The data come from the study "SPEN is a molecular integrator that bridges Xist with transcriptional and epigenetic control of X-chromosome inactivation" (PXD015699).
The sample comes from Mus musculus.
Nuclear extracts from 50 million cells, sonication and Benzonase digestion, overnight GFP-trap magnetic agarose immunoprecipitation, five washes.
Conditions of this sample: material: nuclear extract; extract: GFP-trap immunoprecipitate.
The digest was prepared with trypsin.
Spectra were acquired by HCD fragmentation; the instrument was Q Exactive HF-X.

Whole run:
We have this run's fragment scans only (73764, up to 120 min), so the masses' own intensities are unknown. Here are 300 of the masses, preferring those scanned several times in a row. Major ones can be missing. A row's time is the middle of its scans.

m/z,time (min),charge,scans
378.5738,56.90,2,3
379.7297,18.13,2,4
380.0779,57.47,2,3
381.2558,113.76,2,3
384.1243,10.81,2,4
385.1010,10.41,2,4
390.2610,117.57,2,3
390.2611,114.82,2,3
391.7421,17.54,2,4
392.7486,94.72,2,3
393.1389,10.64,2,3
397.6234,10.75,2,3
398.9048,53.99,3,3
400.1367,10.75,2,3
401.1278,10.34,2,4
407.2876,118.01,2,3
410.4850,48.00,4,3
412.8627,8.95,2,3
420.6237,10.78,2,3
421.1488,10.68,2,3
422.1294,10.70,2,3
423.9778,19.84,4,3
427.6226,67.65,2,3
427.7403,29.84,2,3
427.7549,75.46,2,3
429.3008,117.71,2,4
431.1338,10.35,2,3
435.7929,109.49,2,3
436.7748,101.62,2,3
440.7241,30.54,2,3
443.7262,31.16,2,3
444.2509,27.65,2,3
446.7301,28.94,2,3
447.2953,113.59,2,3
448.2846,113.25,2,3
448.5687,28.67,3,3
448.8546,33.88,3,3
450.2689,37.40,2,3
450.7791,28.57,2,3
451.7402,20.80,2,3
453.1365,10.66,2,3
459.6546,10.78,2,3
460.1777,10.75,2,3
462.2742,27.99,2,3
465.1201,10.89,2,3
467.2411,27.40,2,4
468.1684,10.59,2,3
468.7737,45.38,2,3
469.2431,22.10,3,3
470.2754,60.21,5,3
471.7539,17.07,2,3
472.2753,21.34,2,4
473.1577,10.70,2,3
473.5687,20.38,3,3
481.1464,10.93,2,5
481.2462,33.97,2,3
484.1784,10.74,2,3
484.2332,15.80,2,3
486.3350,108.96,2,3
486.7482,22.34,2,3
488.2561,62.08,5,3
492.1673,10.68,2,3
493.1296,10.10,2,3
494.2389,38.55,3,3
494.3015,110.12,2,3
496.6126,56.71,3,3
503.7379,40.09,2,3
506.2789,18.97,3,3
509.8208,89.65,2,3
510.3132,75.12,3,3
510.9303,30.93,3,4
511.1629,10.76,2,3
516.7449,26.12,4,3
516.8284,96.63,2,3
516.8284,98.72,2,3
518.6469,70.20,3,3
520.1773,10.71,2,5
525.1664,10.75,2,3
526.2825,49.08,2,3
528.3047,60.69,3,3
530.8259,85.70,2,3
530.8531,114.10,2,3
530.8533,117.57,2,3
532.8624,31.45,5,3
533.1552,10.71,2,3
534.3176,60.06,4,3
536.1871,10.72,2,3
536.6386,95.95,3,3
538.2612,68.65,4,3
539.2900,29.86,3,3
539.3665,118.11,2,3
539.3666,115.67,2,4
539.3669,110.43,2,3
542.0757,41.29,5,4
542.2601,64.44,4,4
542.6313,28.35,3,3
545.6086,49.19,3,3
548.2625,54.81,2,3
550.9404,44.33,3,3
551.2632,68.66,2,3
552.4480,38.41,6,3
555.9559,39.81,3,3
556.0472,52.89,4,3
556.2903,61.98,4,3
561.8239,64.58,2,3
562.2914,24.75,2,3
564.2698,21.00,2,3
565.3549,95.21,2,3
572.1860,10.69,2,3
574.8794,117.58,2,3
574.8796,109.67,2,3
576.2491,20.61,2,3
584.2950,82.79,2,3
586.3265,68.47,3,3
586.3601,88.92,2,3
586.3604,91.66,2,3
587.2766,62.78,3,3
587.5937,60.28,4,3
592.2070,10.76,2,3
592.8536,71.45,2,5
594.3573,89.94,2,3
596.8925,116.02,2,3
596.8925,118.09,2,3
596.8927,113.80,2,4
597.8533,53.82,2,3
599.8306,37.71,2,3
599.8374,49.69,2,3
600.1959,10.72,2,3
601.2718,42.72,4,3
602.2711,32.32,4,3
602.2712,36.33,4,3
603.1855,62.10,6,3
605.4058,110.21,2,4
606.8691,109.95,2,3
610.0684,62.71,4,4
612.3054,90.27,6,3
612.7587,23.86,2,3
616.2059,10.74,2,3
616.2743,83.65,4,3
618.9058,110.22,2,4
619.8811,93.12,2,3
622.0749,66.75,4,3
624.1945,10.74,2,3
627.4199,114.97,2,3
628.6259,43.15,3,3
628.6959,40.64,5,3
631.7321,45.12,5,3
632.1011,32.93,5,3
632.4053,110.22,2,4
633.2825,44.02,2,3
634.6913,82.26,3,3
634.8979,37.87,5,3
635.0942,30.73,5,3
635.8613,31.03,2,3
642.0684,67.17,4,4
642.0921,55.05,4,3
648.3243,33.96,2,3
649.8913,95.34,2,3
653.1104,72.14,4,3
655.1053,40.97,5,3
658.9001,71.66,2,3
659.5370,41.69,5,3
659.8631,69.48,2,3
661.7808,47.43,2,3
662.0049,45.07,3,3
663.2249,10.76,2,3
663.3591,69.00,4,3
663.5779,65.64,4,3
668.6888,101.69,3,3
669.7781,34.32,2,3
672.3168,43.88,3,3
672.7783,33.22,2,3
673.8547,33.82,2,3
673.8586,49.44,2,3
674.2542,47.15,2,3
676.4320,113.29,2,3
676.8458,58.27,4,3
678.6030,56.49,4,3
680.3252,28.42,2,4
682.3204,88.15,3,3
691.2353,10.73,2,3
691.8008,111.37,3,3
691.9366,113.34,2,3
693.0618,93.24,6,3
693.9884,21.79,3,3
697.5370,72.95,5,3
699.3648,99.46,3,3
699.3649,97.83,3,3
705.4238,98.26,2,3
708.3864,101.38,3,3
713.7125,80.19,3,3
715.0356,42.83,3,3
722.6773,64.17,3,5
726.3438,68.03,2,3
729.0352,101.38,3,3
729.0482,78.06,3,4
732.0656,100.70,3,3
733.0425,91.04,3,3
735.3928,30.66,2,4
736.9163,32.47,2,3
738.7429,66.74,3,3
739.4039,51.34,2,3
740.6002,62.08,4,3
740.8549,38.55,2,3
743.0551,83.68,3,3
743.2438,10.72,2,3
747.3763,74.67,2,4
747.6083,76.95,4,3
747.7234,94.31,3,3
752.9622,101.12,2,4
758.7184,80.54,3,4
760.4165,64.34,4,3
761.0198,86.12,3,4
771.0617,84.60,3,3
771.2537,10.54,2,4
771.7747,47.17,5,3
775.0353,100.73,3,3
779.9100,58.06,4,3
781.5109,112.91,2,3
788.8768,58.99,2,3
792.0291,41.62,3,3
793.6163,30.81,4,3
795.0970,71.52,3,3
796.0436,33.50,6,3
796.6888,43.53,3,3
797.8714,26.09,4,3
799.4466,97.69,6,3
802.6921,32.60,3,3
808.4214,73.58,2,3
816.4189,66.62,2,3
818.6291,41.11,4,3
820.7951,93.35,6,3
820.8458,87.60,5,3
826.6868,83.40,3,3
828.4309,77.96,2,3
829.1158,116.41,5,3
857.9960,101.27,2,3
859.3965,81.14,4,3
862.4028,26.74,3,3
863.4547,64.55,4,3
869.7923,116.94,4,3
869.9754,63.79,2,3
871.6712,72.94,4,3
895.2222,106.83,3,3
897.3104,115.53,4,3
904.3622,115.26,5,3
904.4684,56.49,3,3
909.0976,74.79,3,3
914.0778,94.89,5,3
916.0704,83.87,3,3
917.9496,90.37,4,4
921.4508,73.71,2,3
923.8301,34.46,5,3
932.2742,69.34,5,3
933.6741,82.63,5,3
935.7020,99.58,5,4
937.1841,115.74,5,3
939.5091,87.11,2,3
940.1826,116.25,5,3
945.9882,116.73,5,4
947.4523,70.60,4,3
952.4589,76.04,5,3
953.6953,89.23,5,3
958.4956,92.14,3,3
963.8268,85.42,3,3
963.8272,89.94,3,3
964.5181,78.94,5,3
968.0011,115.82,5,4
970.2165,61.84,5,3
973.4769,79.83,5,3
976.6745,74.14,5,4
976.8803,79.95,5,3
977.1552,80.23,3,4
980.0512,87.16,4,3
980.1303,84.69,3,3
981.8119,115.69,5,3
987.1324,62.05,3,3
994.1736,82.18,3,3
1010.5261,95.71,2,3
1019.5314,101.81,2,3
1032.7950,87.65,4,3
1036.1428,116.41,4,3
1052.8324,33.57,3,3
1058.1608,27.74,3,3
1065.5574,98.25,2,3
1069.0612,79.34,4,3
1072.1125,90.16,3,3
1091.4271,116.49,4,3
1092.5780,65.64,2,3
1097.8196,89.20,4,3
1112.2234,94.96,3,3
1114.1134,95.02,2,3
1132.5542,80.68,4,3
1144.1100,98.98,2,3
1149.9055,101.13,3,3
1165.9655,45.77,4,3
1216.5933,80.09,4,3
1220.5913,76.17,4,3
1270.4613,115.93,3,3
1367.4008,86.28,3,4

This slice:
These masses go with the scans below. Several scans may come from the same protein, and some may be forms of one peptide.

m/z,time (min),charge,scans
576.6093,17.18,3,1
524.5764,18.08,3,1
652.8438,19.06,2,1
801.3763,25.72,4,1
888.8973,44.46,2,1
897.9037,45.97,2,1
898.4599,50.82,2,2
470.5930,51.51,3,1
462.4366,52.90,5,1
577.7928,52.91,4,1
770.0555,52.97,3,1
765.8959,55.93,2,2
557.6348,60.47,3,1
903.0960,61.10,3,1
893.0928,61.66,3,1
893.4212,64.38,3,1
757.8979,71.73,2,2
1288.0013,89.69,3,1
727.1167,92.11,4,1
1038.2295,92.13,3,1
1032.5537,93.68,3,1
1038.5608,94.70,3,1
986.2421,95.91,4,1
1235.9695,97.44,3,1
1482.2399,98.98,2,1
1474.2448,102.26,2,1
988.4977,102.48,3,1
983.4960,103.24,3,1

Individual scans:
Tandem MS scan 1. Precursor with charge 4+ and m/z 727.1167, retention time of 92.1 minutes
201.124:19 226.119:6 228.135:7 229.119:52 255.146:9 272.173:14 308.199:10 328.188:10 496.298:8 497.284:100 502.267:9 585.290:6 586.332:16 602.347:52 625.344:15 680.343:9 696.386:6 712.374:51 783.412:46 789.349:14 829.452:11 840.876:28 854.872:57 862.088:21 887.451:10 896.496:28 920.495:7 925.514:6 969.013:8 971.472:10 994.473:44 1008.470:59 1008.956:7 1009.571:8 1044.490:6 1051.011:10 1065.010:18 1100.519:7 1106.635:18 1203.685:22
Likeliest peptide: VEVPGTFVGPPSM(+15.99)PSGM(+15.99)PPLLASQPQPR (90%)
Protein: Sal-like protein 4 (Sall4, Q8BX22)
Peak labels: 497.284 = y4 | 229.119 = b2 | 602.347 = y11 2+ | 712.374 = y6 | 783.412 = y7 | 896.496 = y8 | 1203.685 = y11 | 201.124 = a2 | 1106.635 = y10 | 625.344 = y5 | 272.173 = y2 | 829.452 = b8 | 308.199 = internal-PPL | 328.188 = b3 | 502.267 = internal-PGTFV | 255.146 = y2-NH3 | 226.119 = internal-QP

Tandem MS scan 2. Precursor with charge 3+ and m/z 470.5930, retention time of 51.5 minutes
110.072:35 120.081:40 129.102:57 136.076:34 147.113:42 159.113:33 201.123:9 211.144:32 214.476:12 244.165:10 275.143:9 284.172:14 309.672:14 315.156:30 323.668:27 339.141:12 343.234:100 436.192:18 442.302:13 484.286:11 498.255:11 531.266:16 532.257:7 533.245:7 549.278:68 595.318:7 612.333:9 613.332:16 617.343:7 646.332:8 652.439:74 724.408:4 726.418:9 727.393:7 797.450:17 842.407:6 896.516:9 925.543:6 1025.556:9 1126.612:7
Likeliest peptide: VSPTEVALESLHK (99%)
Protein: Protein NPAT (Npat, Q8BMA5)
Peak labels: 129.102 = y1-H2O | 147.113 = y1 | 110.072 = immonium H | 159.113 = a2 | 797.450 = b8 | 613.332 = y5 | 284.172 = y2 | 484.286 = y4 | 498.255 = internal-PTEVA | 726.418 = y6 | 896.516 = y8 | 1025.556 = y9 | 612.333 = y11 2+ | 1126.612 = b11 | 595.318 = b6-H2O
Probable second peptide in the scan: LPHSNPLPLVPVK [z=3] - 211.144 = b2 | 343.234 = y3 | 442.302 = y4 | 549.278 = b5 | 646.332 = b6 | 652.439 = y6

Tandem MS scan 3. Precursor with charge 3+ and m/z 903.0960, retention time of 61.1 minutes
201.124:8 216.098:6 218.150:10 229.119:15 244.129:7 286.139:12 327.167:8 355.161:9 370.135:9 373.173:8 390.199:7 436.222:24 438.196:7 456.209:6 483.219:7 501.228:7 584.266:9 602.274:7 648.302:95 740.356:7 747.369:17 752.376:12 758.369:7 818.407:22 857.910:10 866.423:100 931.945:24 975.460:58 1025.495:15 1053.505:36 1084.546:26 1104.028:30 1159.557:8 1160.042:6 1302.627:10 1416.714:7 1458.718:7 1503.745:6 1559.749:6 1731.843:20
Likeliest peptide: unassigned

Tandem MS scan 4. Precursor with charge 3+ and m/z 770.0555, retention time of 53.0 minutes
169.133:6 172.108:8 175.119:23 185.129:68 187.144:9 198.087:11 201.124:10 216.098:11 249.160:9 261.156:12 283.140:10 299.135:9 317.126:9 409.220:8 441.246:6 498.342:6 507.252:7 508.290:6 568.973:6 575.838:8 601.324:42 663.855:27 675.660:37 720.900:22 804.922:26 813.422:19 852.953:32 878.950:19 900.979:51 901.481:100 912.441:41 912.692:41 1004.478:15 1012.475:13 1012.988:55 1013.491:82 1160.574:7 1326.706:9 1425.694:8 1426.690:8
Likeliest peptide: LAVPDGMAKHQFPHFLEENK (90%)
Protein: Sal-like protein 4 (Sall4, Q8BX22)
Peak labels: 1013.491 = y17 2+ 13C | 185.129 = b2 | 1012.988 = y17 2+ | 675.660 = y17 3+ | 1004.478 = y17-NH3 2+ | 261.156 = y2 | 1426.690 = y11 13C | 1425.694 = y11 | 507.252 = y8 2+ | 1160.574 = y9

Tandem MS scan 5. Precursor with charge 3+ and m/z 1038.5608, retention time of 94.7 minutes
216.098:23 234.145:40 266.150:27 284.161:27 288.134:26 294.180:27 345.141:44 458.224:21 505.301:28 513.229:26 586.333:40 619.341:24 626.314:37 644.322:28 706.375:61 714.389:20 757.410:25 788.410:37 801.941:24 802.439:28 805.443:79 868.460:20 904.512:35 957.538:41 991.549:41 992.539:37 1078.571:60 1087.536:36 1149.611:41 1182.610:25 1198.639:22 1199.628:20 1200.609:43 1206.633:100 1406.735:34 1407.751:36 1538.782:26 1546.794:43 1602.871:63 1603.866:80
Likeliest peptide: TNEISVIQ(+0.98)SGGIPTLPVSLGASSVVSNGTISK (50%); or TNEISVIQSGGIPTLPVSLGASSVVSNGTISK selected as M+1 (45%)
Deamidation and a 13C precursor both add about 1 Da.
Protein: Sal-like protein 4 (Sall4, Q8BX22)
Peak labels, taking the likeliest candidate: 1206.633 = y13 | 1603.866 = y17 13C | 805.443 = y8 | 1602.871 = y17 | 706.375 = y7 | 1078.571 = y11 | 345.141 = b3 | 1200.609 = b12 | 957.538 = y20 2+ | 991.549 = y10 | 1149.611 = y12 | 234.145 = y2 | 788.410 = y8-NH3 | 626.314 = b6-H2O | 1087.536 = b11 | 904.512 = y9 | 1406.735 = y15 | 644.322 = b6 | 505.301 = y5 | 802.439 = y17 2+ 13C | 266.150 = internal-PVS-H2O | 284.161 = internal-PVS | 1182.610 = b12-H2O | 757.410 = b7 | 619.341 = y6 | 801.941 = y17 2+ | 216.098 = b2 | 458.224 = b4

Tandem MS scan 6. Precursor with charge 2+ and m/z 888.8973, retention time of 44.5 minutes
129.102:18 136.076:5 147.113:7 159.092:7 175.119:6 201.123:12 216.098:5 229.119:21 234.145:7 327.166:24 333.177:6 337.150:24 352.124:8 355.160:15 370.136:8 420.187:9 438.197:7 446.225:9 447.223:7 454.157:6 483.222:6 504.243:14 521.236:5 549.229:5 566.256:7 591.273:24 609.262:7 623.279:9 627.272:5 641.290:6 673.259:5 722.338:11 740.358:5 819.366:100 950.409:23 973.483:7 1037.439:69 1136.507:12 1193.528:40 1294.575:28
Likeliest peptide: LDGS(-18.01)QTGVSMPMSGNGEK (85%)
Protein: Sal-like protein 4 (Sall4, Q8BX22)
Peak labels: 819.366 = y8 | 1037.439 = y10 | 1193.528 = y12 | 1294.575 = y13 | 337.150 = b4-H2O | 327.166 = a4 | 591.273 = y6 | 950.409 = y9 | 229.119 = b2 | 129.102 = y1-H2O | 355.160 = b4 | 504.243 = y5 | 1136.507 = y11 | 201.123 = a2 | 623.279 = b7-H2O | 370.136 = internal-DGS(-18.01)Q | 147.113 = y1 | 447.223 = y4 | 566.256 = b6-H2O | 333.177 = y3 | 641.290 = b7 | 483.222 = b5 | 740.358 = b8

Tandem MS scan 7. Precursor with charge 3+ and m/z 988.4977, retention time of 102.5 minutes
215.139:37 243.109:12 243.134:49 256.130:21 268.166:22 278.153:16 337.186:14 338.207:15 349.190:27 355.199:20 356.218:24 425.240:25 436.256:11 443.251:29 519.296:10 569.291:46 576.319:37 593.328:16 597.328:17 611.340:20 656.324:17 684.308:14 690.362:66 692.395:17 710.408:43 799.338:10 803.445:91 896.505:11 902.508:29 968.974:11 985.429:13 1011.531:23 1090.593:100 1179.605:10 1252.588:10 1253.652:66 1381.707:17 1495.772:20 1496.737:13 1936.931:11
Likeliest peptide: ELLSPAVSVDPASW(+15.99)NQYTSVLNGGLAMK (90%); or ELLSPAVSVDP(+15.99)ASWNQYTSVLNGGLAMK (10%)
Too few site-determining ions to place the modification firmly.
Protein: Sal-like protein 4 (Sall4, Q8BX22)
Peak labels, taking the likeliest candidate: 1090.593 = y11 | 803.445 = y8 | 690.362 = y7 | 1253.652 = y12 | 243.134 = b2 | 569.291 = internal-PAVSVD | 710.408 = b7 | 576.319 = y6 | 215.139 = a2 | 902.508 = y9 | 443.251 = b4 | 349.190 = y3 | 425.240 = b4-H2O | 356.218 = b3 | 1011.531 = b10 | 268.166 = internal-PAV | 256.130 = internal-SPA | 355.199 = internal-SPAV | 1495.772 = y14 | 611.340 = b6 | 692.395 = b7-H2O | 1381.707 = y13 | 278.153 = y2 | 593.328 = b6-H2O | 338.207 = b3-H2O | 243.109 = internal-NQ | 896.505 = b9 | 519.296 = y5

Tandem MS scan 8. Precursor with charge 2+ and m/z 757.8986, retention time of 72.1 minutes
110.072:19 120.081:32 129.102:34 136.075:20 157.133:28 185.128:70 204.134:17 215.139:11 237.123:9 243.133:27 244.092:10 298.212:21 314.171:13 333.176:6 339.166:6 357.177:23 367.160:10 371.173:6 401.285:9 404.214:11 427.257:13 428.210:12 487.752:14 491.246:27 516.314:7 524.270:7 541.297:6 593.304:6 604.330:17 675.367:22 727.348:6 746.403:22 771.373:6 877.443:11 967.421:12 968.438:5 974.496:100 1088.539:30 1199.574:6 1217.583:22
Likeliest peptide: LAIENPMAALSAEGK (99%)
Protein: Sal-like protein 4 (Sall4, Q8BX22)
Peak labels: 974.496 = y10 | 185.128 = b2 | 129.102 = y1-H2O | 1088.539 = y11 | 157.133 = a2 | 243.133 = internal-IE | 491.246 = y5 | 357.177 = internal-IEN | 1217.583 = y12 | 675.367 = y7 | 746.403 = y8 | 298.212 = b3 | 604.330 = y6 | 204.134 = y2 | 487.752 = y10 2+ | 314.171 = internal-AIE | 427.257 = b4 | 428.210 = internal-AIEN | 877.443 = y9 | 404.214 = y4 | 215.139 = internal-IE-CO | 244.092 = internal-EN | 524.270 = b5-NH3 | 541.297 = b5 | 333.176 = y3 | 339.166 = internal-IEN-H2O | 371.173 = internal-PMAA | 1199.574 = y12-H2O

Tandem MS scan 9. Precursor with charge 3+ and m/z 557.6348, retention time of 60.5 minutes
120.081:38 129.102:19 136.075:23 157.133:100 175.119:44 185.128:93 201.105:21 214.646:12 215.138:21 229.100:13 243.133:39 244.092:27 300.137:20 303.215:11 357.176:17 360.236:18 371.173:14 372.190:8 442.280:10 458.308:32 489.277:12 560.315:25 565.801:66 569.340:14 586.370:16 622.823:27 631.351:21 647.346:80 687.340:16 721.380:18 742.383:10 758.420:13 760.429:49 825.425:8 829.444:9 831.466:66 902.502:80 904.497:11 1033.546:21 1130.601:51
Relative to scan 8, this peptide measures about 156.10 Da heavier. Recurring here: scan 8's b2. Shifted by that mass: that scan's y2 to 360.236 (y3 here), y3 to 489.277 (y4 here), y4 to 560.315 (y5 here), y5 to 647.346 (y6 here), y6 to 760.429 (y7 here).
Likeliest peptide: LAIENPMAALSAEGKR (99%)
Protein: Sal-like protein 4 (Sall4, Q8BX22)
Peak labels: 157.133 = a2 | 185.128 = b2 | 647.346 = y6 | 902.502 = y9 | 565.801 = y11 2+ | 831.466 = y8 | 1130.601 = y11 | 760.429 = y7 | 175.119 = y1 | 243.133 = internal-IE | 622.823 = y12 2+ | 244.092 = internal-EN | 560.315 = y5 | 215.138 = internal-IE-CO | 1033.546 = y10 | 201.105 = internal-PM-CO | 300.137 = internal-PMA | 360.236 = y3 | 357.176 = internal-IEN | 687.340 = y13 2+ | 371.173 = internal-PMAA | 229.100 = internal-PM | 489.277 = y4 | 303.215 = y2

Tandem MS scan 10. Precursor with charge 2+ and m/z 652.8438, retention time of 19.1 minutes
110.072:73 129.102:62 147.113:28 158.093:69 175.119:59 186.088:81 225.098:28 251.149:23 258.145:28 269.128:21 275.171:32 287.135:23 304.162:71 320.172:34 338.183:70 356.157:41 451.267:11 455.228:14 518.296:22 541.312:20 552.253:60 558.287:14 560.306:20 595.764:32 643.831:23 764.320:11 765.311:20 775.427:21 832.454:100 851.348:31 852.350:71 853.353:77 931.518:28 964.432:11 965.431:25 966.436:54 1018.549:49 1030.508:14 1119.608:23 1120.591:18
Likeliest peptide: NATSVGGTVKDQK (99%)
Protein: Protein NPAT (Npat, Q8BMA5)
Peak labels: 832.454 = y8 | 186.088 = b2 | 158.093 = a2 | 129.102 = y1-H2O | 1018.549 = y10 | 356.157 = b4-H2O | 275.171 = y2 | 931.518 = y9 | 147.113 = y1 | 258.145 = y2-NH3 | 287.135 = b3 | 1119.608 = y11 | 643.831 = precursor-H2O 2+ | 518.296 = y4 | 775.427 = y7 | 269.128 = b3-H2O | 560.306 = y11 2+ | 455.228 = b5-H2O | 1030.508 = b11
Probable second peptide in the scan: ISHLSGSGSGDER [z=2] - 175.119 = y1 | 304.162 = y2 | 338.183 = b3 | 451.267 = b4 | 764.320 = y8 | 851.348 = y9 | 964.432 = y10

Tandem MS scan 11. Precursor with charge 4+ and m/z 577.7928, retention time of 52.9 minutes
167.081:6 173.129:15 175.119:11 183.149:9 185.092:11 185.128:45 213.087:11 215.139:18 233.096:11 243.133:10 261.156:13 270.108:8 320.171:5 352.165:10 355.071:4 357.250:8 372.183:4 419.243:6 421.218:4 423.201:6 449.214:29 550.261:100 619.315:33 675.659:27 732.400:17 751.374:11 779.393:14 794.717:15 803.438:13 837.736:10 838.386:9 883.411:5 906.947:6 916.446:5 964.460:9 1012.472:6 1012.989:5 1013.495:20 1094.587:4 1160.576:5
The same neutral mass as scan 4, at another charge and at about the same time. The peaks in common include that scan's b2, y2, y9, y17 2+ and y17 3+.
Likeliest peptide: LAVPDGMAKHQFPHFLEENK (90%)
Protein: Sal-like protein 4 (Sall4, Q8BX22)
Peak labels: 185.128 = b2 | 675.659 = y17 3+ | 779.393 = y6 | 261.156 = y2 | 964.460 = y16 2+ | 270.108 = internal-PDG | 906.947 = y15 2+ | 916.446 = y7 | 1012.989 = y17 2+ | 1160.576 = y9

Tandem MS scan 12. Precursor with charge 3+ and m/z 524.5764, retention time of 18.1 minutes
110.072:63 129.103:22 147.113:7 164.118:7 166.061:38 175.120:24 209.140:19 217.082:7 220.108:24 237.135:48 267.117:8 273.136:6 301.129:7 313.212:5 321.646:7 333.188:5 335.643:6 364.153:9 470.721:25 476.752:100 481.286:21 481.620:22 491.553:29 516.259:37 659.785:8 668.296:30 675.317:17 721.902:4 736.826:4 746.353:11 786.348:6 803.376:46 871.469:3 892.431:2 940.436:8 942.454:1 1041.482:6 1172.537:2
Likeliest peptide: VHYMTHGANNNSAR (99%)
Protein: Sal-like protein 4 (Sall4, Q8BX22)
Peak labels: 110.072 = immonium H | 237.135 = b2 | 803.376 = y8 | 668.296 = y12 2+ | 491.553 = y13 3+ | 470.721 = y9 2+ | 175.120 = y1 | 209.140 = a2 | 675.317 = y6 | 746.353 = y7 | 940.436 = y9 | 659.785 = y12-NH3 2+ | 301.129 = internal-HY | 786.348 = y8-NH3 | 1041.482 = y10 | 273.136 = internal-HY-CO | 333.188 = y3 | 736.826 = y13 2+

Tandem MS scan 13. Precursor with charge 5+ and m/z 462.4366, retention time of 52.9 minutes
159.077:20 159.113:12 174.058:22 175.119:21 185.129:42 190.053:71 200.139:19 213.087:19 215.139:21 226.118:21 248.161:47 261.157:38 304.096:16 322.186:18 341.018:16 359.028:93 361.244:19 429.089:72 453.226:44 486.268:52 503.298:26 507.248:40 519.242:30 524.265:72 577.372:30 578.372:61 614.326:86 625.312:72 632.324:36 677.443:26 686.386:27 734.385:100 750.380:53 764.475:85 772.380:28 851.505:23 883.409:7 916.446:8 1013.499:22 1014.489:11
Same neutral mass as scan 4, in a different charge state and at about the same time. The peaks in common include that scan's b2, y2 and y8 2+.
Likeliest peptide: LAVPDGMAKHQFPHFLEENK (90%)
Protein: Sal-like protein 4 (Sall4, Q8BX22)
Peak labels: 614.326 = y5-H2O | 185.129 = b2 | 507.248 = y8 2+ | 261.157 = y2 | 632.324 = y5 | 519.242 = y4 | 1013.499 = y8 | 916.446 = y7
Probable second peptide in the scan: RISEQFTAMFR [z=3] - 175.119 = y1 | 322.186 = y2 | 453.226 = y3 | 486.268 = b4 | 524.265 = y4 | 625.312 = y5 | 772.380 = y6

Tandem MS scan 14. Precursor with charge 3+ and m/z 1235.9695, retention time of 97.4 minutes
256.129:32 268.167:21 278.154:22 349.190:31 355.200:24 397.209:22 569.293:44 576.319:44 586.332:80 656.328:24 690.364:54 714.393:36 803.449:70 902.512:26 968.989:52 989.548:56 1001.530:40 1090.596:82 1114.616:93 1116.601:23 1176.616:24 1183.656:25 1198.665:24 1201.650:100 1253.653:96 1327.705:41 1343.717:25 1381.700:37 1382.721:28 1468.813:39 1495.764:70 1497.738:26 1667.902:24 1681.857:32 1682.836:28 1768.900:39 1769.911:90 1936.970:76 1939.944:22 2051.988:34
Against scan 7, this peptide measures about 742.42 Da heavier. The peaks in common include scan 7's y6, y7, y8, y9, y11, y12, y13 and y14.
Likeliest peptide: APEVFSKELLSPAVSVDPASWNQYTSVLNGGLAMK (98%)
Protein: Sal-like protein 4 (Sall4, Q8BX22)
Peak labels: 1201.650 = b11 | 1253.653 = y12 | 1114.616 = b10 | 1769.911 = b17 | 1090.596 = y11 | 1936.970 = y18 | 803.449 = y8 | 1495.764 = y14 | 989.548 = y10 | 690.364 = y7 | 968.989 = y18 2+ | 576.319 = y6 | 569.293 = internal-PAVSVD | 1001.530 = b9 | 1468.813 = b14 | 1768.900 = y16 | 1381.700 = y13 | 2051.988 = y19 | 1681.857 = y15 | 256.129 = internal-SPA | 349.190 = y3 | 902.512 = y9 | 1183.656 = b11-H2O | 355.200 = internal-SPAV | 278.154 = y2 | 397.209 = b4 | 268.167 = internal-PAV

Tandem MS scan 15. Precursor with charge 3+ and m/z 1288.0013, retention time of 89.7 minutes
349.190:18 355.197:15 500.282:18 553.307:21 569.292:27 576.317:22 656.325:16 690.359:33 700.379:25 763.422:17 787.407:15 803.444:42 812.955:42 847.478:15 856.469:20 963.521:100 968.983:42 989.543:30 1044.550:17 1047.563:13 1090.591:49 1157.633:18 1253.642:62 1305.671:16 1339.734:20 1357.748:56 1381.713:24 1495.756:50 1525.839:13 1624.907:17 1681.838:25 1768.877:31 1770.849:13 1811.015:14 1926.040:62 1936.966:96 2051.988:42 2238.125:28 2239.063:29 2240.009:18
Compared with scan 14, the neutral mass is about 156.10 Da heavier. Recurring here: scan 14's y12, y13, y14, y15, y16, y18, y18 2+ and y19. Shifted by that mass: scan 14's b4 to 553.307 (b5 here), b9 to 1157.633 (b10 here), b11 to 1357.748 (b12 here), b14 to 1624.907 (b15 here), b17 to 1926.040 (b18 here).
Likeliest peptide: RAPEVFSKELLSPAVSVDPASWNQYTSVLNGGLAMK (98%)
Protein: Sal-like protein 4 (Sall4, Q8BX22)
Peak labels: 963.521 = b18 2+ | 1936.966 = y18 | 1926.040 = b18 | 1253.642 = y12 | 1357.748 = b12 | 1495.756 = y14 | 1090.591 = y11 | 812.955 = b15 2+ | 803.444 = y8 | 2051.988 = y19 | 968.983 = y18 2+ | 690.359 = y7 | 1768.877 = y16 | 989.543 = y10 | 569.292 = internal-PAVSVD | 1681.838 = y15 | 700.379 = b6 | 1381.713 = y13 | 576.317 = y6 | 553.307 = b5 | 1339.734 = b12-H2O | 856.469 = b16 2+ | 1157.633 = b10 | 349.190 = y3 | 1624.907 = b15 | 763.422 = b14 2+ | 1044.550 = b9 | 787.407 = b7 | 355.197 = internal-SPAV | 1811.015 = b17 | 1525.839 = b14 | 1047.563 = b20 2+

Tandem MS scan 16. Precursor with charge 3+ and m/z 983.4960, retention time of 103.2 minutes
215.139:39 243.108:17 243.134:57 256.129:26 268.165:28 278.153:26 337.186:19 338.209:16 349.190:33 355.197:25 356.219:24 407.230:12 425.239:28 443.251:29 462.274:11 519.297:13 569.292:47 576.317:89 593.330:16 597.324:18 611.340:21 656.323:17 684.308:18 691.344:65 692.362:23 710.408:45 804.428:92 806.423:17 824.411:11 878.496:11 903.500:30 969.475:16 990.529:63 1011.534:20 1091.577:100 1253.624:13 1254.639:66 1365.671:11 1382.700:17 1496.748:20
Compared with scan 7, the neutral mass is about 15.01 Da lighter. Shared peaks include that scan's b4, b6, b7, b10, y2, y3, y5 and y6.
Likeliest peptide: ELLSPAVSVDPASWNQYTSVLN(+0.98)GGLAMK (99%)
Protein: Sal-like protein 4 (Sall4, Q8BX22)
Peak labels: 1091.577 = y11 | 804.428 = y8 | 576.317 = y6 | 1254.639 = y12 | 691.344 = y7 | 990.529 = y10 | 243.134 = b2 | 569.292 = internal-PAVSVD | 710.408 = b7 | 215.139 = a2 | 349.190 = y3 | 903.500 = y9 | 443.251 = b4 | 425.239 = b4-H2O | 268.165 = internal-PAV | 278.153 = y2 | 256.129 = internal-SPA | 355.197 = internal-SPAV | 356.219 = b3 | 611.340 = b6 | 1011.534 = b10 | 1496.748 = y14 | 684.308 = internal-PASWNQ | 243.108 = internal-NQ | 1382.700 = y13 | 593.330 = b6-H2O | 338.209 = b3-H2O | 969.475 = y18 2+ | 519.297 = y5 | 1253.624 = y24 2+ | 1365.671 = y13-NH3 | 462.274 = y4 | 878.496 = b9-H2O

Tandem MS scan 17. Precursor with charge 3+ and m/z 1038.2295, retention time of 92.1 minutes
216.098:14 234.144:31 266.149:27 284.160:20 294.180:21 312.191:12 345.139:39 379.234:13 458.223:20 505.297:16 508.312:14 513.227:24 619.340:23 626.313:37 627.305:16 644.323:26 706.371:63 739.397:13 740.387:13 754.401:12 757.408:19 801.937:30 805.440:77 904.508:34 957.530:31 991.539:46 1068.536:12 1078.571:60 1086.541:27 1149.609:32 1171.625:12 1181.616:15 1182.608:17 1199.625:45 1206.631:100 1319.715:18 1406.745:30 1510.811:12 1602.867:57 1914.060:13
Likeliest peptide: TNEISVIQSGGIPTLPVSLGASSVVSNGTISK (99%)
Protein: Sal-like protein 4 (Sall4, Q8BX22)
Peak labels: 1206.631 = y13 | 805.440 = y8 | 706.371 = y7 | 1078.571 = y11 | 1602.867 = y17 | 991.539 = y10 | 1199.625 = b12 | 345.139 = b3 | 626.313 = b6-H2O | 904.508 = y9 | 1149.609 = y12 | 234.144 = y2 | 957.530 = y20 2+ | 1406.745 = y15 | 801.937 = y17 2+ | 266.149 = internal-PVS-H2O | 1086.541 = b11 | 644.323 = b6 | 619.340 = y6 | 294.180 = internal-IPT-H2O | 284.160 = internal-PVS | 458.223 = b4 | 757.408 = b7 | 1319.715 = y14 | 1182.608 = b12-NH3 | 505.297 = y5 | 1181.616 = b12-H2O | 216.098 = b2 | 508.312 = internal-PTLPV | 1914.060 = y20 | 739.397 = b7-H2O | 740.387 = b7-NH3 | 312.191 = internal-IPT | 1068.536 = b11-H2O | 1510.811 = b15 | 1171.625 = a12

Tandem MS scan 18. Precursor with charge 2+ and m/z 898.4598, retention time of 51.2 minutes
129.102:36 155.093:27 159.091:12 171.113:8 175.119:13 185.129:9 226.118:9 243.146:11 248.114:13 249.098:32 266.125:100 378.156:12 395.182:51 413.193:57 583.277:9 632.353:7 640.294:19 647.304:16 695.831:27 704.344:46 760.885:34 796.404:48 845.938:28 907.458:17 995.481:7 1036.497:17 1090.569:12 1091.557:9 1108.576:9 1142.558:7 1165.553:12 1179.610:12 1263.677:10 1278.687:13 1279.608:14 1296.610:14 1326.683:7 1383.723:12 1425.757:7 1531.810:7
Likeliest peptide: HQFPHFLEENKIAVS (99%)
Protein: Sal-like protein 4 (Sall4, Q8BX22)
Peak labels: 266.125 = b2 | 413.193 = b3 | 395.182 = b3-H2O | 796.404 = b13 2+ | 704.344 = b11 2+ | 760.885 = b12 2+ | 249.098 = b2-NH3 | 845.938 = b14 2+ | 695.831 = b11-NH3 2+ | 640.294 = b10 2+ | 907.458 = b7 | 1036.497 = b8 | 647.304 = b5 | 248.114 = b2-H2O | 1383.723 = y12 | 1165.553 = b9 | 243.146 = internal-NK | 185.129 = internal-IA | 583.277 = b9 2+ | 171.113 = internal-AV

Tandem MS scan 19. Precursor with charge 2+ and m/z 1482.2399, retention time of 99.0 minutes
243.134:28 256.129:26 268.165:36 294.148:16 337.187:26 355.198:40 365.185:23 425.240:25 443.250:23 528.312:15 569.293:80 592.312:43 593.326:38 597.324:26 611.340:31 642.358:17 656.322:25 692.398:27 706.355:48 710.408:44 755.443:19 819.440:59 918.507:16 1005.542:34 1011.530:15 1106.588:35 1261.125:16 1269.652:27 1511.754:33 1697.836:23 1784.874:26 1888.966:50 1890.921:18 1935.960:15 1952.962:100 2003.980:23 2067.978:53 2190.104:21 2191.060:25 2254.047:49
Same neutral mass as scan 7, in a different charge state, but 3 min earlier. A modification may sit on another residue here, which would move the fragments between the two sites. Recurring here: scan 7's b2, b4, b6, b7 and b10.
Likeliest peptide: ELLSPAVSVDPASWNQYTSVLNGGLAM(+15.99)K (99%)
Protein: Sal-like protein 4 (Sall4, Q8BX22)
Peak labels: 1952.962 = y18 | 569.293 = internal-PAVSVD | 819.440 = y8 | 2067.978 = y19 | 1888.966 = y18-CH4SO | 706.355 = y7 | 710.408 = b7 | 592.312 = y6 | 355.198 = internal-SPAV | 593.326 = b6-H2O | 268.165 = internal-PAV | 1106.588 = y11 | 1005.542 = y10 | 1511.754 = y14 | 611.340 = b6 | 243.134 = b2 | 692.398 = b7-H2O | 1269.652 = y12 | 1784.874 = y16 | 256.129 = internal-SPA | 425.240 = b4-H2O | 1697.836 = y15 | 365.185 = y3 | 2003.980 = y19-CH4SO | 443.250 = b4 | 755.443 = y8-CH4SO | 642.358 = y7-CH4SO | 1261.125 = y24 2+ | 918.507 = y9 | 294.148 = y2 | 1011.530 = b10 | 528.312 = y6-CH4SO

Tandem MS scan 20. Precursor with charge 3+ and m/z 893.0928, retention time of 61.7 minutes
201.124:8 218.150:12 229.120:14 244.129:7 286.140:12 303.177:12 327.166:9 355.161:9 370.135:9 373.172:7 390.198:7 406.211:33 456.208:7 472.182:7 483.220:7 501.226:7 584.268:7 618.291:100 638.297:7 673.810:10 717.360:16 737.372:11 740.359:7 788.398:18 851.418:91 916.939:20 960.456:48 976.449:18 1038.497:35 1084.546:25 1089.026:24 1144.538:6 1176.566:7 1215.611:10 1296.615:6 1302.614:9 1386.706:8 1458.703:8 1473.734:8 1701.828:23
Likeliest peptide: LDGSQTGVSMPMSGNGEKLAVPDGMAK (99%)
Protein: Sal-like protein 4 (Sall4, Q8BX22)
Peak labels: 618.291 = y6 | 851.418 = y17 2+ | 960.456 = y19 2+ | 1038.497 = y21 2+ | 406.211 = y4 | 1089.026 = y22 2+ | 1701.828 = y17 | 916.939 = y18 2+ | 788.398 = y8 | 976.449 = b10 | 717.360 = y7 | 229.120 = b2 | 286.140 = b3 | 218.150 = y2 | 737.372 = y15 2+ | 355.161 = b4-H2O | 1473.734 = y15 | 201.124 = a2 | 1386.706 = y14 | 584.268 = b6-H2O | 483.220 = b5-H2O | 373.172 = b4 | 740.359 = b8-H2O | 244.129 = internal-GVS | 501.226 = b5 | 1144.538 = y23-NH3 2+

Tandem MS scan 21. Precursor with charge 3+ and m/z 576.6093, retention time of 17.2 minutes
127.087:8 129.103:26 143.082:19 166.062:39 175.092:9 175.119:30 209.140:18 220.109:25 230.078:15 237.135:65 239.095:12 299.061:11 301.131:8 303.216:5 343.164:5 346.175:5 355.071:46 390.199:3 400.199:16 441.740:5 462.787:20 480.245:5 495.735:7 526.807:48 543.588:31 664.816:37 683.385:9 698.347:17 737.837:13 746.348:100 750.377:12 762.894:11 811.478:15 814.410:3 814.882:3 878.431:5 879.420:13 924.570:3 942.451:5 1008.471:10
Relative to scan 12, the neutral mass is about 156.10 Da heavier. Shared peaks include that scan's b2 and y1. Moved by the same mass, divided by the ion's charge: that scan's y12 2+ to 746.348 (y13 2+ here), y13 2+ to 814.882 (y14 2+ here), y13 3+ to 543.588 (y14 3+ here).
Likeliest peptide: VHYMTHGANNNSARR (90%)
Protein: Sal-like protein 4 (Sall4, Q8BX22)
Peak labels: 746.348 = y13 2+ | 237.135 = b2 | 664.816 = y12 2+ | 543.588 = y14 3+ | 175.119 = y1 | 209.140 = a2 | 400.199 = b3 | 737.837 = y13-NH3 2+ | 480.245 = y9 2+ | 942.451 = y9-NH3 | 814.882 = y14 2+

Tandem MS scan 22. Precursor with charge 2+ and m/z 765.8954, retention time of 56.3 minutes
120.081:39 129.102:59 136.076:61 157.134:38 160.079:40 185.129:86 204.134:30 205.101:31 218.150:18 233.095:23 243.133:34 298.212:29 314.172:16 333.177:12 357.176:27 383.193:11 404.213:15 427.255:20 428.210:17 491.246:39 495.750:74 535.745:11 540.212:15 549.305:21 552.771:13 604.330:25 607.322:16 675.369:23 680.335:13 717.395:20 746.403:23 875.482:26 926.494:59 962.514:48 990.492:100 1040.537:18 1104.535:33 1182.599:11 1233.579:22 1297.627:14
Compared with scan 8, the neutral mass is about 15.99 Da heavier. The peaks in common include scan 8's b4, y2, y3, y4, y5, y6, y7 and y8. Shifted by that mass, divided by the ion's charge: scan 8's y10 to 990.492, y10 2+ to 495.750, y11 to 1104.535, y12 to 1233.579.
Likeliest peptide: LAIENPM(+15.99)AALSAEGK (99%)
Protein: Sal-like protein 4 (Sall4, Q8BX22)
Peak labels: 990.492 = y10 | 185.129 = b2 | 495.750 = y10 2+ | 129.102 = y1-H2O | 926.494 = y10-CH4SO | 491.246 = y5 | 157.134 = a2 | 243.133 = internal-IE | 1104.535 = y11 | 204.134 = y2 | 298.212 = b3 | 357.176 = internal-IEN | 604.330 = y6 | 675.369 = y7 | 746.403 = y8 | 1233.579 = y12 | 427.255 = b4 | 1040.537 = b10 | 314.172 = internal-AIE | 404.213 = y4 | 552.771 = y11 2+ | 333.177 = y3
Probable second peptide in the scan: MTDGYSGSDLTALAK [z=2] - 218.150 = y2 | 233.095 = b2 | 875.482 = y9 | 962.514 = y10 | 1182.599 = y12 | 1297.627 = y13

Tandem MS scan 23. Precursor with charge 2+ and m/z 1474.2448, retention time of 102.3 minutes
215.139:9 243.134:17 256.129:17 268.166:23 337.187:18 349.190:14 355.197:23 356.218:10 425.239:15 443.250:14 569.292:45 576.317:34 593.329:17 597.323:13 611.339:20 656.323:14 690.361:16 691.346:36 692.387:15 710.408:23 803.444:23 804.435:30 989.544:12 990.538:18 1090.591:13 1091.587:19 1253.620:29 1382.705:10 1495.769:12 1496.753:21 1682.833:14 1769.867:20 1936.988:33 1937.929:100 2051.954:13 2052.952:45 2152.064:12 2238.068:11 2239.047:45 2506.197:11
Compared with scan 16, this peptide measures about 0.99 Da lighter. Recurring here: scan 16's b2, b3, b4, b6, b7, y3 and y6. Moved by the same mass: scan 16's y7 to 690.361, y8 to 803.444, y10 to 989.544, y11 to 1090.591, y14 to 1495.769.
Likeliest peptide: ELLSPAVSVDPASWNQYTSVLNGGLAMK (99%)
Protein: Sal-like protein 4 (Sall4, Q8BX22)
Peak labels: 569.292 = internal-PAVSVD | 576.317 = y6 | 268.166 = internal-PAV | 803.444 = y8 | 710.408 = b7 | 355.197 = internal-SPAV | 611.339 = b6 | 243.134 = b2 | 593.329 = b6-H2O | 256.129 = internal-SPA | 690.361 = y7 | 425.239 = b4-H2O | 443.250 = b4 | 349.190 = y3 | 1090.591 = y11 | 989.544 = y10 | 1495.769 = y14 | 2238.068 = y21 | 356.218 = b3 | 215.139 = a2

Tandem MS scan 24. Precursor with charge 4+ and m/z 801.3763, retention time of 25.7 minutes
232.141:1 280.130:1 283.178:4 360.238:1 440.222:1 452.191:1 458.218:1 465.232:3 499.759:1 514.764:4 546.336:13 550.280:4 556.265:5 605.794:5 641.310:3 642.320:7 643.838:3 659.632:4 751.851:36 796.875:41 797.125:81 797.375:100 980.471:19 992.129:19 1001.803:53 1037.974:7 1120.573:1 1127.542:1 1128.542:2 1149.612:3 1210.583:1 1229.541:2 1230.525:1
Likeliest peptide: none found

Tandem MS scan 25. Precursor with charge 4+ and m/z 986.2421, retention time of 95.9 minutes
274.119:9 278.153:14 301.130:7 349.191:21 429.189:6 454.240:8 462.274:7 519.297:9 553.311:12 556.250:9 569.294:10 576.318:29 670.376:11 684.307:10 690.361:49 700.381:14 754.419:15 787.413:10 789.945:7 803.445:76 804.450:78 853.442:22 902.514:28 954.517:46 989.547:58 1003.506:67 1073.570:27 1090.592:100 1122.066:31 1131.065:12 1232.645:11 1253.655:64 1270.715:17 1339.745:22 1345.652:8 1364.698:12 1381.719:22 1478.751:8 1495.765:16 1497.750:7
Against scan 15, this peptide measures about 79.96 Da heavier. Recurring here: scan 15's y6, y7, y8, y10, y11, y12, y13 and y14. Shifted by that mass, divided by the ion's charge: that scan's b18 2+ to 1003.506.
Likeliest peptide: RAPEVFSKELLS(+79.97)PAVSVDPASWNQYTSVLNGGLAMK (95%)
Protein: Sal-like protein 4 (Sall4, Q8BX22)
Peak labels: 1090.592 = y11 | 804.450 = y8 13C | 803.445 = y8 | 1003.506 = b18 2+ | 1253.655 = y12 | 989.547 = y10 | 690.361 = y7 | 954.517 = b18-H3PO4 2+ | 1122.066 = b21-H2O 2+ | 576.318 = y6 | 902.514 = y9 | 1073.570 = y11-NH3 | 1381.719 = y13 | 1339.745 = b12-H3PO4 | 349.191 = y3 | 1270.715 = b11 | 1495.765 = y14 | 754.419 = b14-H3PO4 2+ | 700.381 = b6 | 278.153 = y2 | 1364.698 = y13-NH3 | 553.311 = b5 | 1131.065 = b21 2+ | 670.376 = b12-H3PO4 2+ | 684.307 = internal-PASWNQ | 569.294 = internal-PAVSVD | 787.413 = b7 | 556.250 = internal-PASWN | 274.119 = internal-SW | 519.297 = y5 | 454.240 = b4 | 301.130 = internal-WN | 462.274 = y4 | 429.189 = internal-WNQ

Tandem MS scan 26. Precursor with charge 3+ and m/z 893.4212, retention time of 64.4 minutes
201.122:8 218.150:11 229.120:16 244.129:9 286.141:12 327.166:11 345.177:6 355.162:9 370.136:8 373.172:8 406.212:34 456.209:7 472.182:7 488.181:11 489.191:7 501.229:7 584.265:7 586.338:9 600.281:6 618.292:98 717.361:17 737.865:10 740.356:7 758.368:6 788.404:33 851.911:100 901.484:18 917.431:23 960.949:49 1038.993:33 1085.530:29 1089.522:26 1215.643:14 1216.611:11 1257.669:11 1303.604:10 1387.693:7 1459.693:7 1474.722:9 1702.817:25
Against scan 20, the neutral mass is about 0.99 Da heavier. Shared peaks include that scan's b3, b4, b5, y2, y4, y6, y7 and y8. Shifted by that mass, divided by the ion's charge: scan 20's y14 to 1387.693, y15 to 1474.722, y15 2+ to 737.865, y17 to 1702.817, y17 2+ to 851.911.
Likeliest peptide: LDGSQTGVSMPMSGN(+0.98)GEKLAVPDGMAK (95%)
Protein: Sal-like protein 4 (Sall4, Q8BX22)
Peak labels: 851.911 = y17 2+ | 618.292 = y6 | 960.949 = y19 2+ | 406.212 = y4 | 1038.993 = y21 2+ | 788.404 = y8 | 1089.522 = y22 2+ | 1702.817 = y17 | 917.431 = y18 2+ | 901.484 = y9 | 717.361 = y7 | 229.120 = b2 | 1215.643 = y12 | 286.141 = b3 | 218.150 = y2 | 488.181 = internal-PMSGN(+0.98) | 737.865 = y15 2+ | 355.162 = b4-H2O | 1474.722 = y15 | 244.129 = internal-GVS | 201.122 = a2 | 373.172 = b4 | 1387.693 = y14 | 501.229 = b5 | 584.265 = b6-H2O | 740.356 = b8-H2O | 600.281 = y6-H2O | 345.177 = a4 | 758.368 = b8

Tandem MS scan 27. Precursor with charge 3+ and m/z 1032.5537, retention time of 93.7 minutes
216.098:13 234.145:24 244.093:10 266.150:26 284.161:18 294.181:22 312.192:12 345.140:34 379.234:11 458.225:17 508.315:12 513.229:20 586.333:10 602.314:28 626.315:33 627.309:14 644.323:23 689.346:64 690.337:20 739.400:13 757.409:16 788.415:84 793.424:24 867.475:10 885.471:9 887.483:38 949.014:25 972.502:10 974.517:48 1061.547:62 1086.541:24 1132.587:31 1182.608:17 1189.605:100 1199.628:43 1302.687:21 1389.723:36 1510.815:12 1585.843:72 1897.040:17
Compared with scan 17, this peptide measures about 17.03 Da lighter. Shared peaks include that scan's b3, b4, b6, b7, b11, b12, b15 and y2. Moved by the same mass: that scan's y6 to 602.314, y7 to 689.346, y8 to 788.415, y9 to 887.483, y10 to 974.517.
Likeliest peptide: TNEISVIQSGGIPTLPVSLGASSVVSN(-17.03)GTISK (70%)
Protein: Sal-like protein 4 (Sall4, Q8BX22), if the peptide is right
Peak labels: 1189.605 = y13 | 788.415 = y8 | 1585.843 = y17 | 689.346 = y7 | 1061.547 = y11 | 974.517 = y10 | 1199.628 = b12 | 887.483 = y9 | 1389.723 = y15 | 345.140 = b3 | 626.315 = b6-H2O | 1132.587 = y12 | 602.314 = y6 | 266.150 = internal-PVS-H2O | 949.014 = y20 2+ | 793.424 = y17 2+ | 234.145 = y2 | 1086.541 = b11 | 644.323 = b6 | 294.181 = internal-IPT-H2O | 1302.687 = y14 | 284.161 = internal-PVS | 1182.608 = b12-NH3 | 1897.040 = y20 | 458.225 = b4 | 757.409 = b7 | 739.400 = b7-H2O | 216.098 = b2 | 508.315 = internal-PTLPV | 1510.815 = b15 | 312.192 = internal-IPT | 972.502 = b9 | 244.093 = internal-NE | 885.471 = b8

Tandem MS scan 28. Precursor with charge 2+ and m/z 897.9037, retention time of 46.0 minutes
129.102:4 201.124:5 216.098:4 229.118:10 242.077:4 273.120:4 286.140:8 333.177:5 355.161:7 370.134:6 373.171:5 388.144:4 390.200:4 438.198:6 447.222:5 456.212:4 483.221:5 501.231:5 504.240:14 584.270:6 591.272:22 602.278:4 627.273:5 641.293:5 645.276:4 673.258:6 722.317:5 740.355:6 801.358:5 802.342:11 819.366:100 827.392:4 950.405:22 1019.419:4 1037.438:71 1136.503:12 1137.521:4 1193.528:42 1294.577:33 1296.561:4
Relative to scan 6, the neutral mass is about 18.01 Da heavier. The peaks in common include that scan's y5, y6, y8, y9, y10, y11, y12 and y13. Shifted by that mass: that scan's b4 to 373.171, b5 to 501.231.
Likeliest peptide: LDGSQTGVSMPMSGNGEK (99%)
Protein: Sal-like protein 4 (Sall4, Q8BX22)
Peak labels: 819.366 = y8 | 1037.438 = y10 | 1193.528 = y12 | 1294.577 = y13 | 950.405 = y9 | 591.272 = y6 | 504.240 = y5 | 1136.503 = y11 | 802.342 = y8-NH3 | 229.118 = b2 | 286.140 = b3 | 355.161 = b4-H2O | 740.355 = b8-H2O | 584.270 = b6-H2O | 801.358 = y8-H2O | 333.177 = y3 | 722.317 = y7 | 447.222 = y4 | 201.124 = a2 | 483.221 = b5-H2O | 373.171 = b4 | 641.293 = b7-H2O | 501.231 = b5 | 388.144 = internal-DGSQ | 827.392 = b9-H2O | 602.278 = b6 | 129.102 = y1-H2O | 216.098 = internal-SQ | 273.120 = internal-GSQ | 1019.419 = y10-H2O

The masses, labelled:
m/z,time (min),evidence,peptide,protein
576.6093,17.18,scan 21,VHYMTHGANNNSARR,Sall4
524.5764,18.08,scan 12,VHYMTHGANNNSAR,Sall4
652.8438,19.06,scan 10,NATSVGGTVKDQK,Npat
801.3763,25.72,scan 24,no label,-
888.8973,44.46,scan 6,LDGS(-18.01)QTGVSMPMSGNGEK,Sall4
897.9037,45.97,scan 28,LDGSQTGVSMPMSGNGEK,Sall4
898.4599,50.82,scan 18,HQFPHFLEENKIAVS,Sall4
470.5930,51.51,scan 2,VSPTEVALESLHK,Npat
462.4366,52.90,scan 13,LAVPDGMAKHQFPHFLEENK,Sall4
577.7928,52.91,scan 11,LAVPDGMAKHQFPHFLEENK,Sall4
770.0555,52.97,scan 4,LAVPDGMAKHQFPHFLEENK,Sall4
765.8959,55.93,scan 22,LAIENPM(+15.99)AALSAEGK,Sall4
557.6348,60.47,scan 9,LAIENPMAALSAEGKR,Sall4
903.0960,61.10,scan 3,no label,-
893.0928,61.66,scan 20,LDGSQTGVSMPMSGNGEKLAVPDGMAK,Sall4
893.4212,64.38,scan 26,LDGSQTGVSMPMSGN(+0.98)GEKLAVPDGMAK,Sall4
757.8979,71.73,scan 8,LAIENPMAALSAEGK,Sall4
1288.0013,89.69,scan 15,RAPEVFSKELLSPAVSVDPASWNQYTSVLNGGLAMK,Sall4
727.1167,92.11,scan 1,VEVPGTFVGPPSM(+15.99)PSGM(+15.99)PPLLASQPQPR,Sall4
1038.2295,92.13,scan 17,TNEISVIQSGGIPTLPVSLGASSVVSNGTISK,Sall4
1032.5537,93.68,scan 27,TNEISVIQSGGIPTLPVSLGASSVVSN(-17.03)GTISK (uncertain),"Sall4, if the peptide is right"
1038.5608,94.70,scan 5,TNEISVIQ(+0.98)SGGIPTLPVSLGASSVVSNGTISK (uncertain),Sall4
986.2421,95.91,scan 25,RAPEVFSKELLS(+79.97)PAVSVDPASWNQYTSVLNGGLAMK,Sall4
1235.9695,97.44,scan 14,APEVFSKELLSPAVSVDPASWNQYTSVLNGGLAMK,Sall4
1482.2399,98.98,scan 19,ELLSPAVSVDPASWNQYTSVLNGGLAM(+15.99)K,Sall4
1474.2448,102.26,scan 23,ELLSPAVSVDPASWNQYTSVLNGGLAMK,Sall4
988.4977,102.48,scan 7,ELLSPAVSVDPASW(+15.99)NQYTSVLNGGLAMK (site uncertain),Sall4
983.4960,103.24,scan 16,ELLSPAVSVDPASWNQYTSVLN(+0.98)GGLAMK,Sall4

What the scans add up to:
- Scans 1, 4, 5, 6, 7, 8, 9, 11, 12, 13, 14, 15, 16, 17, 18, 19, 20, 21, 22, 23, 25, 26 and 28: 13 peptides of Sal-like protein 4 (Sall4, Q8BX22). These scans cover residues 847-874, 925-939 and 943-1067 of its 1067 residues. Scan 27 may belong here too.
- Scans 2 and 10: 2 peptides of Protein NPAT (Npat, Q8BMA5). These scans cover residues 1145-1157 and 1214-1226 of its 1420 residues.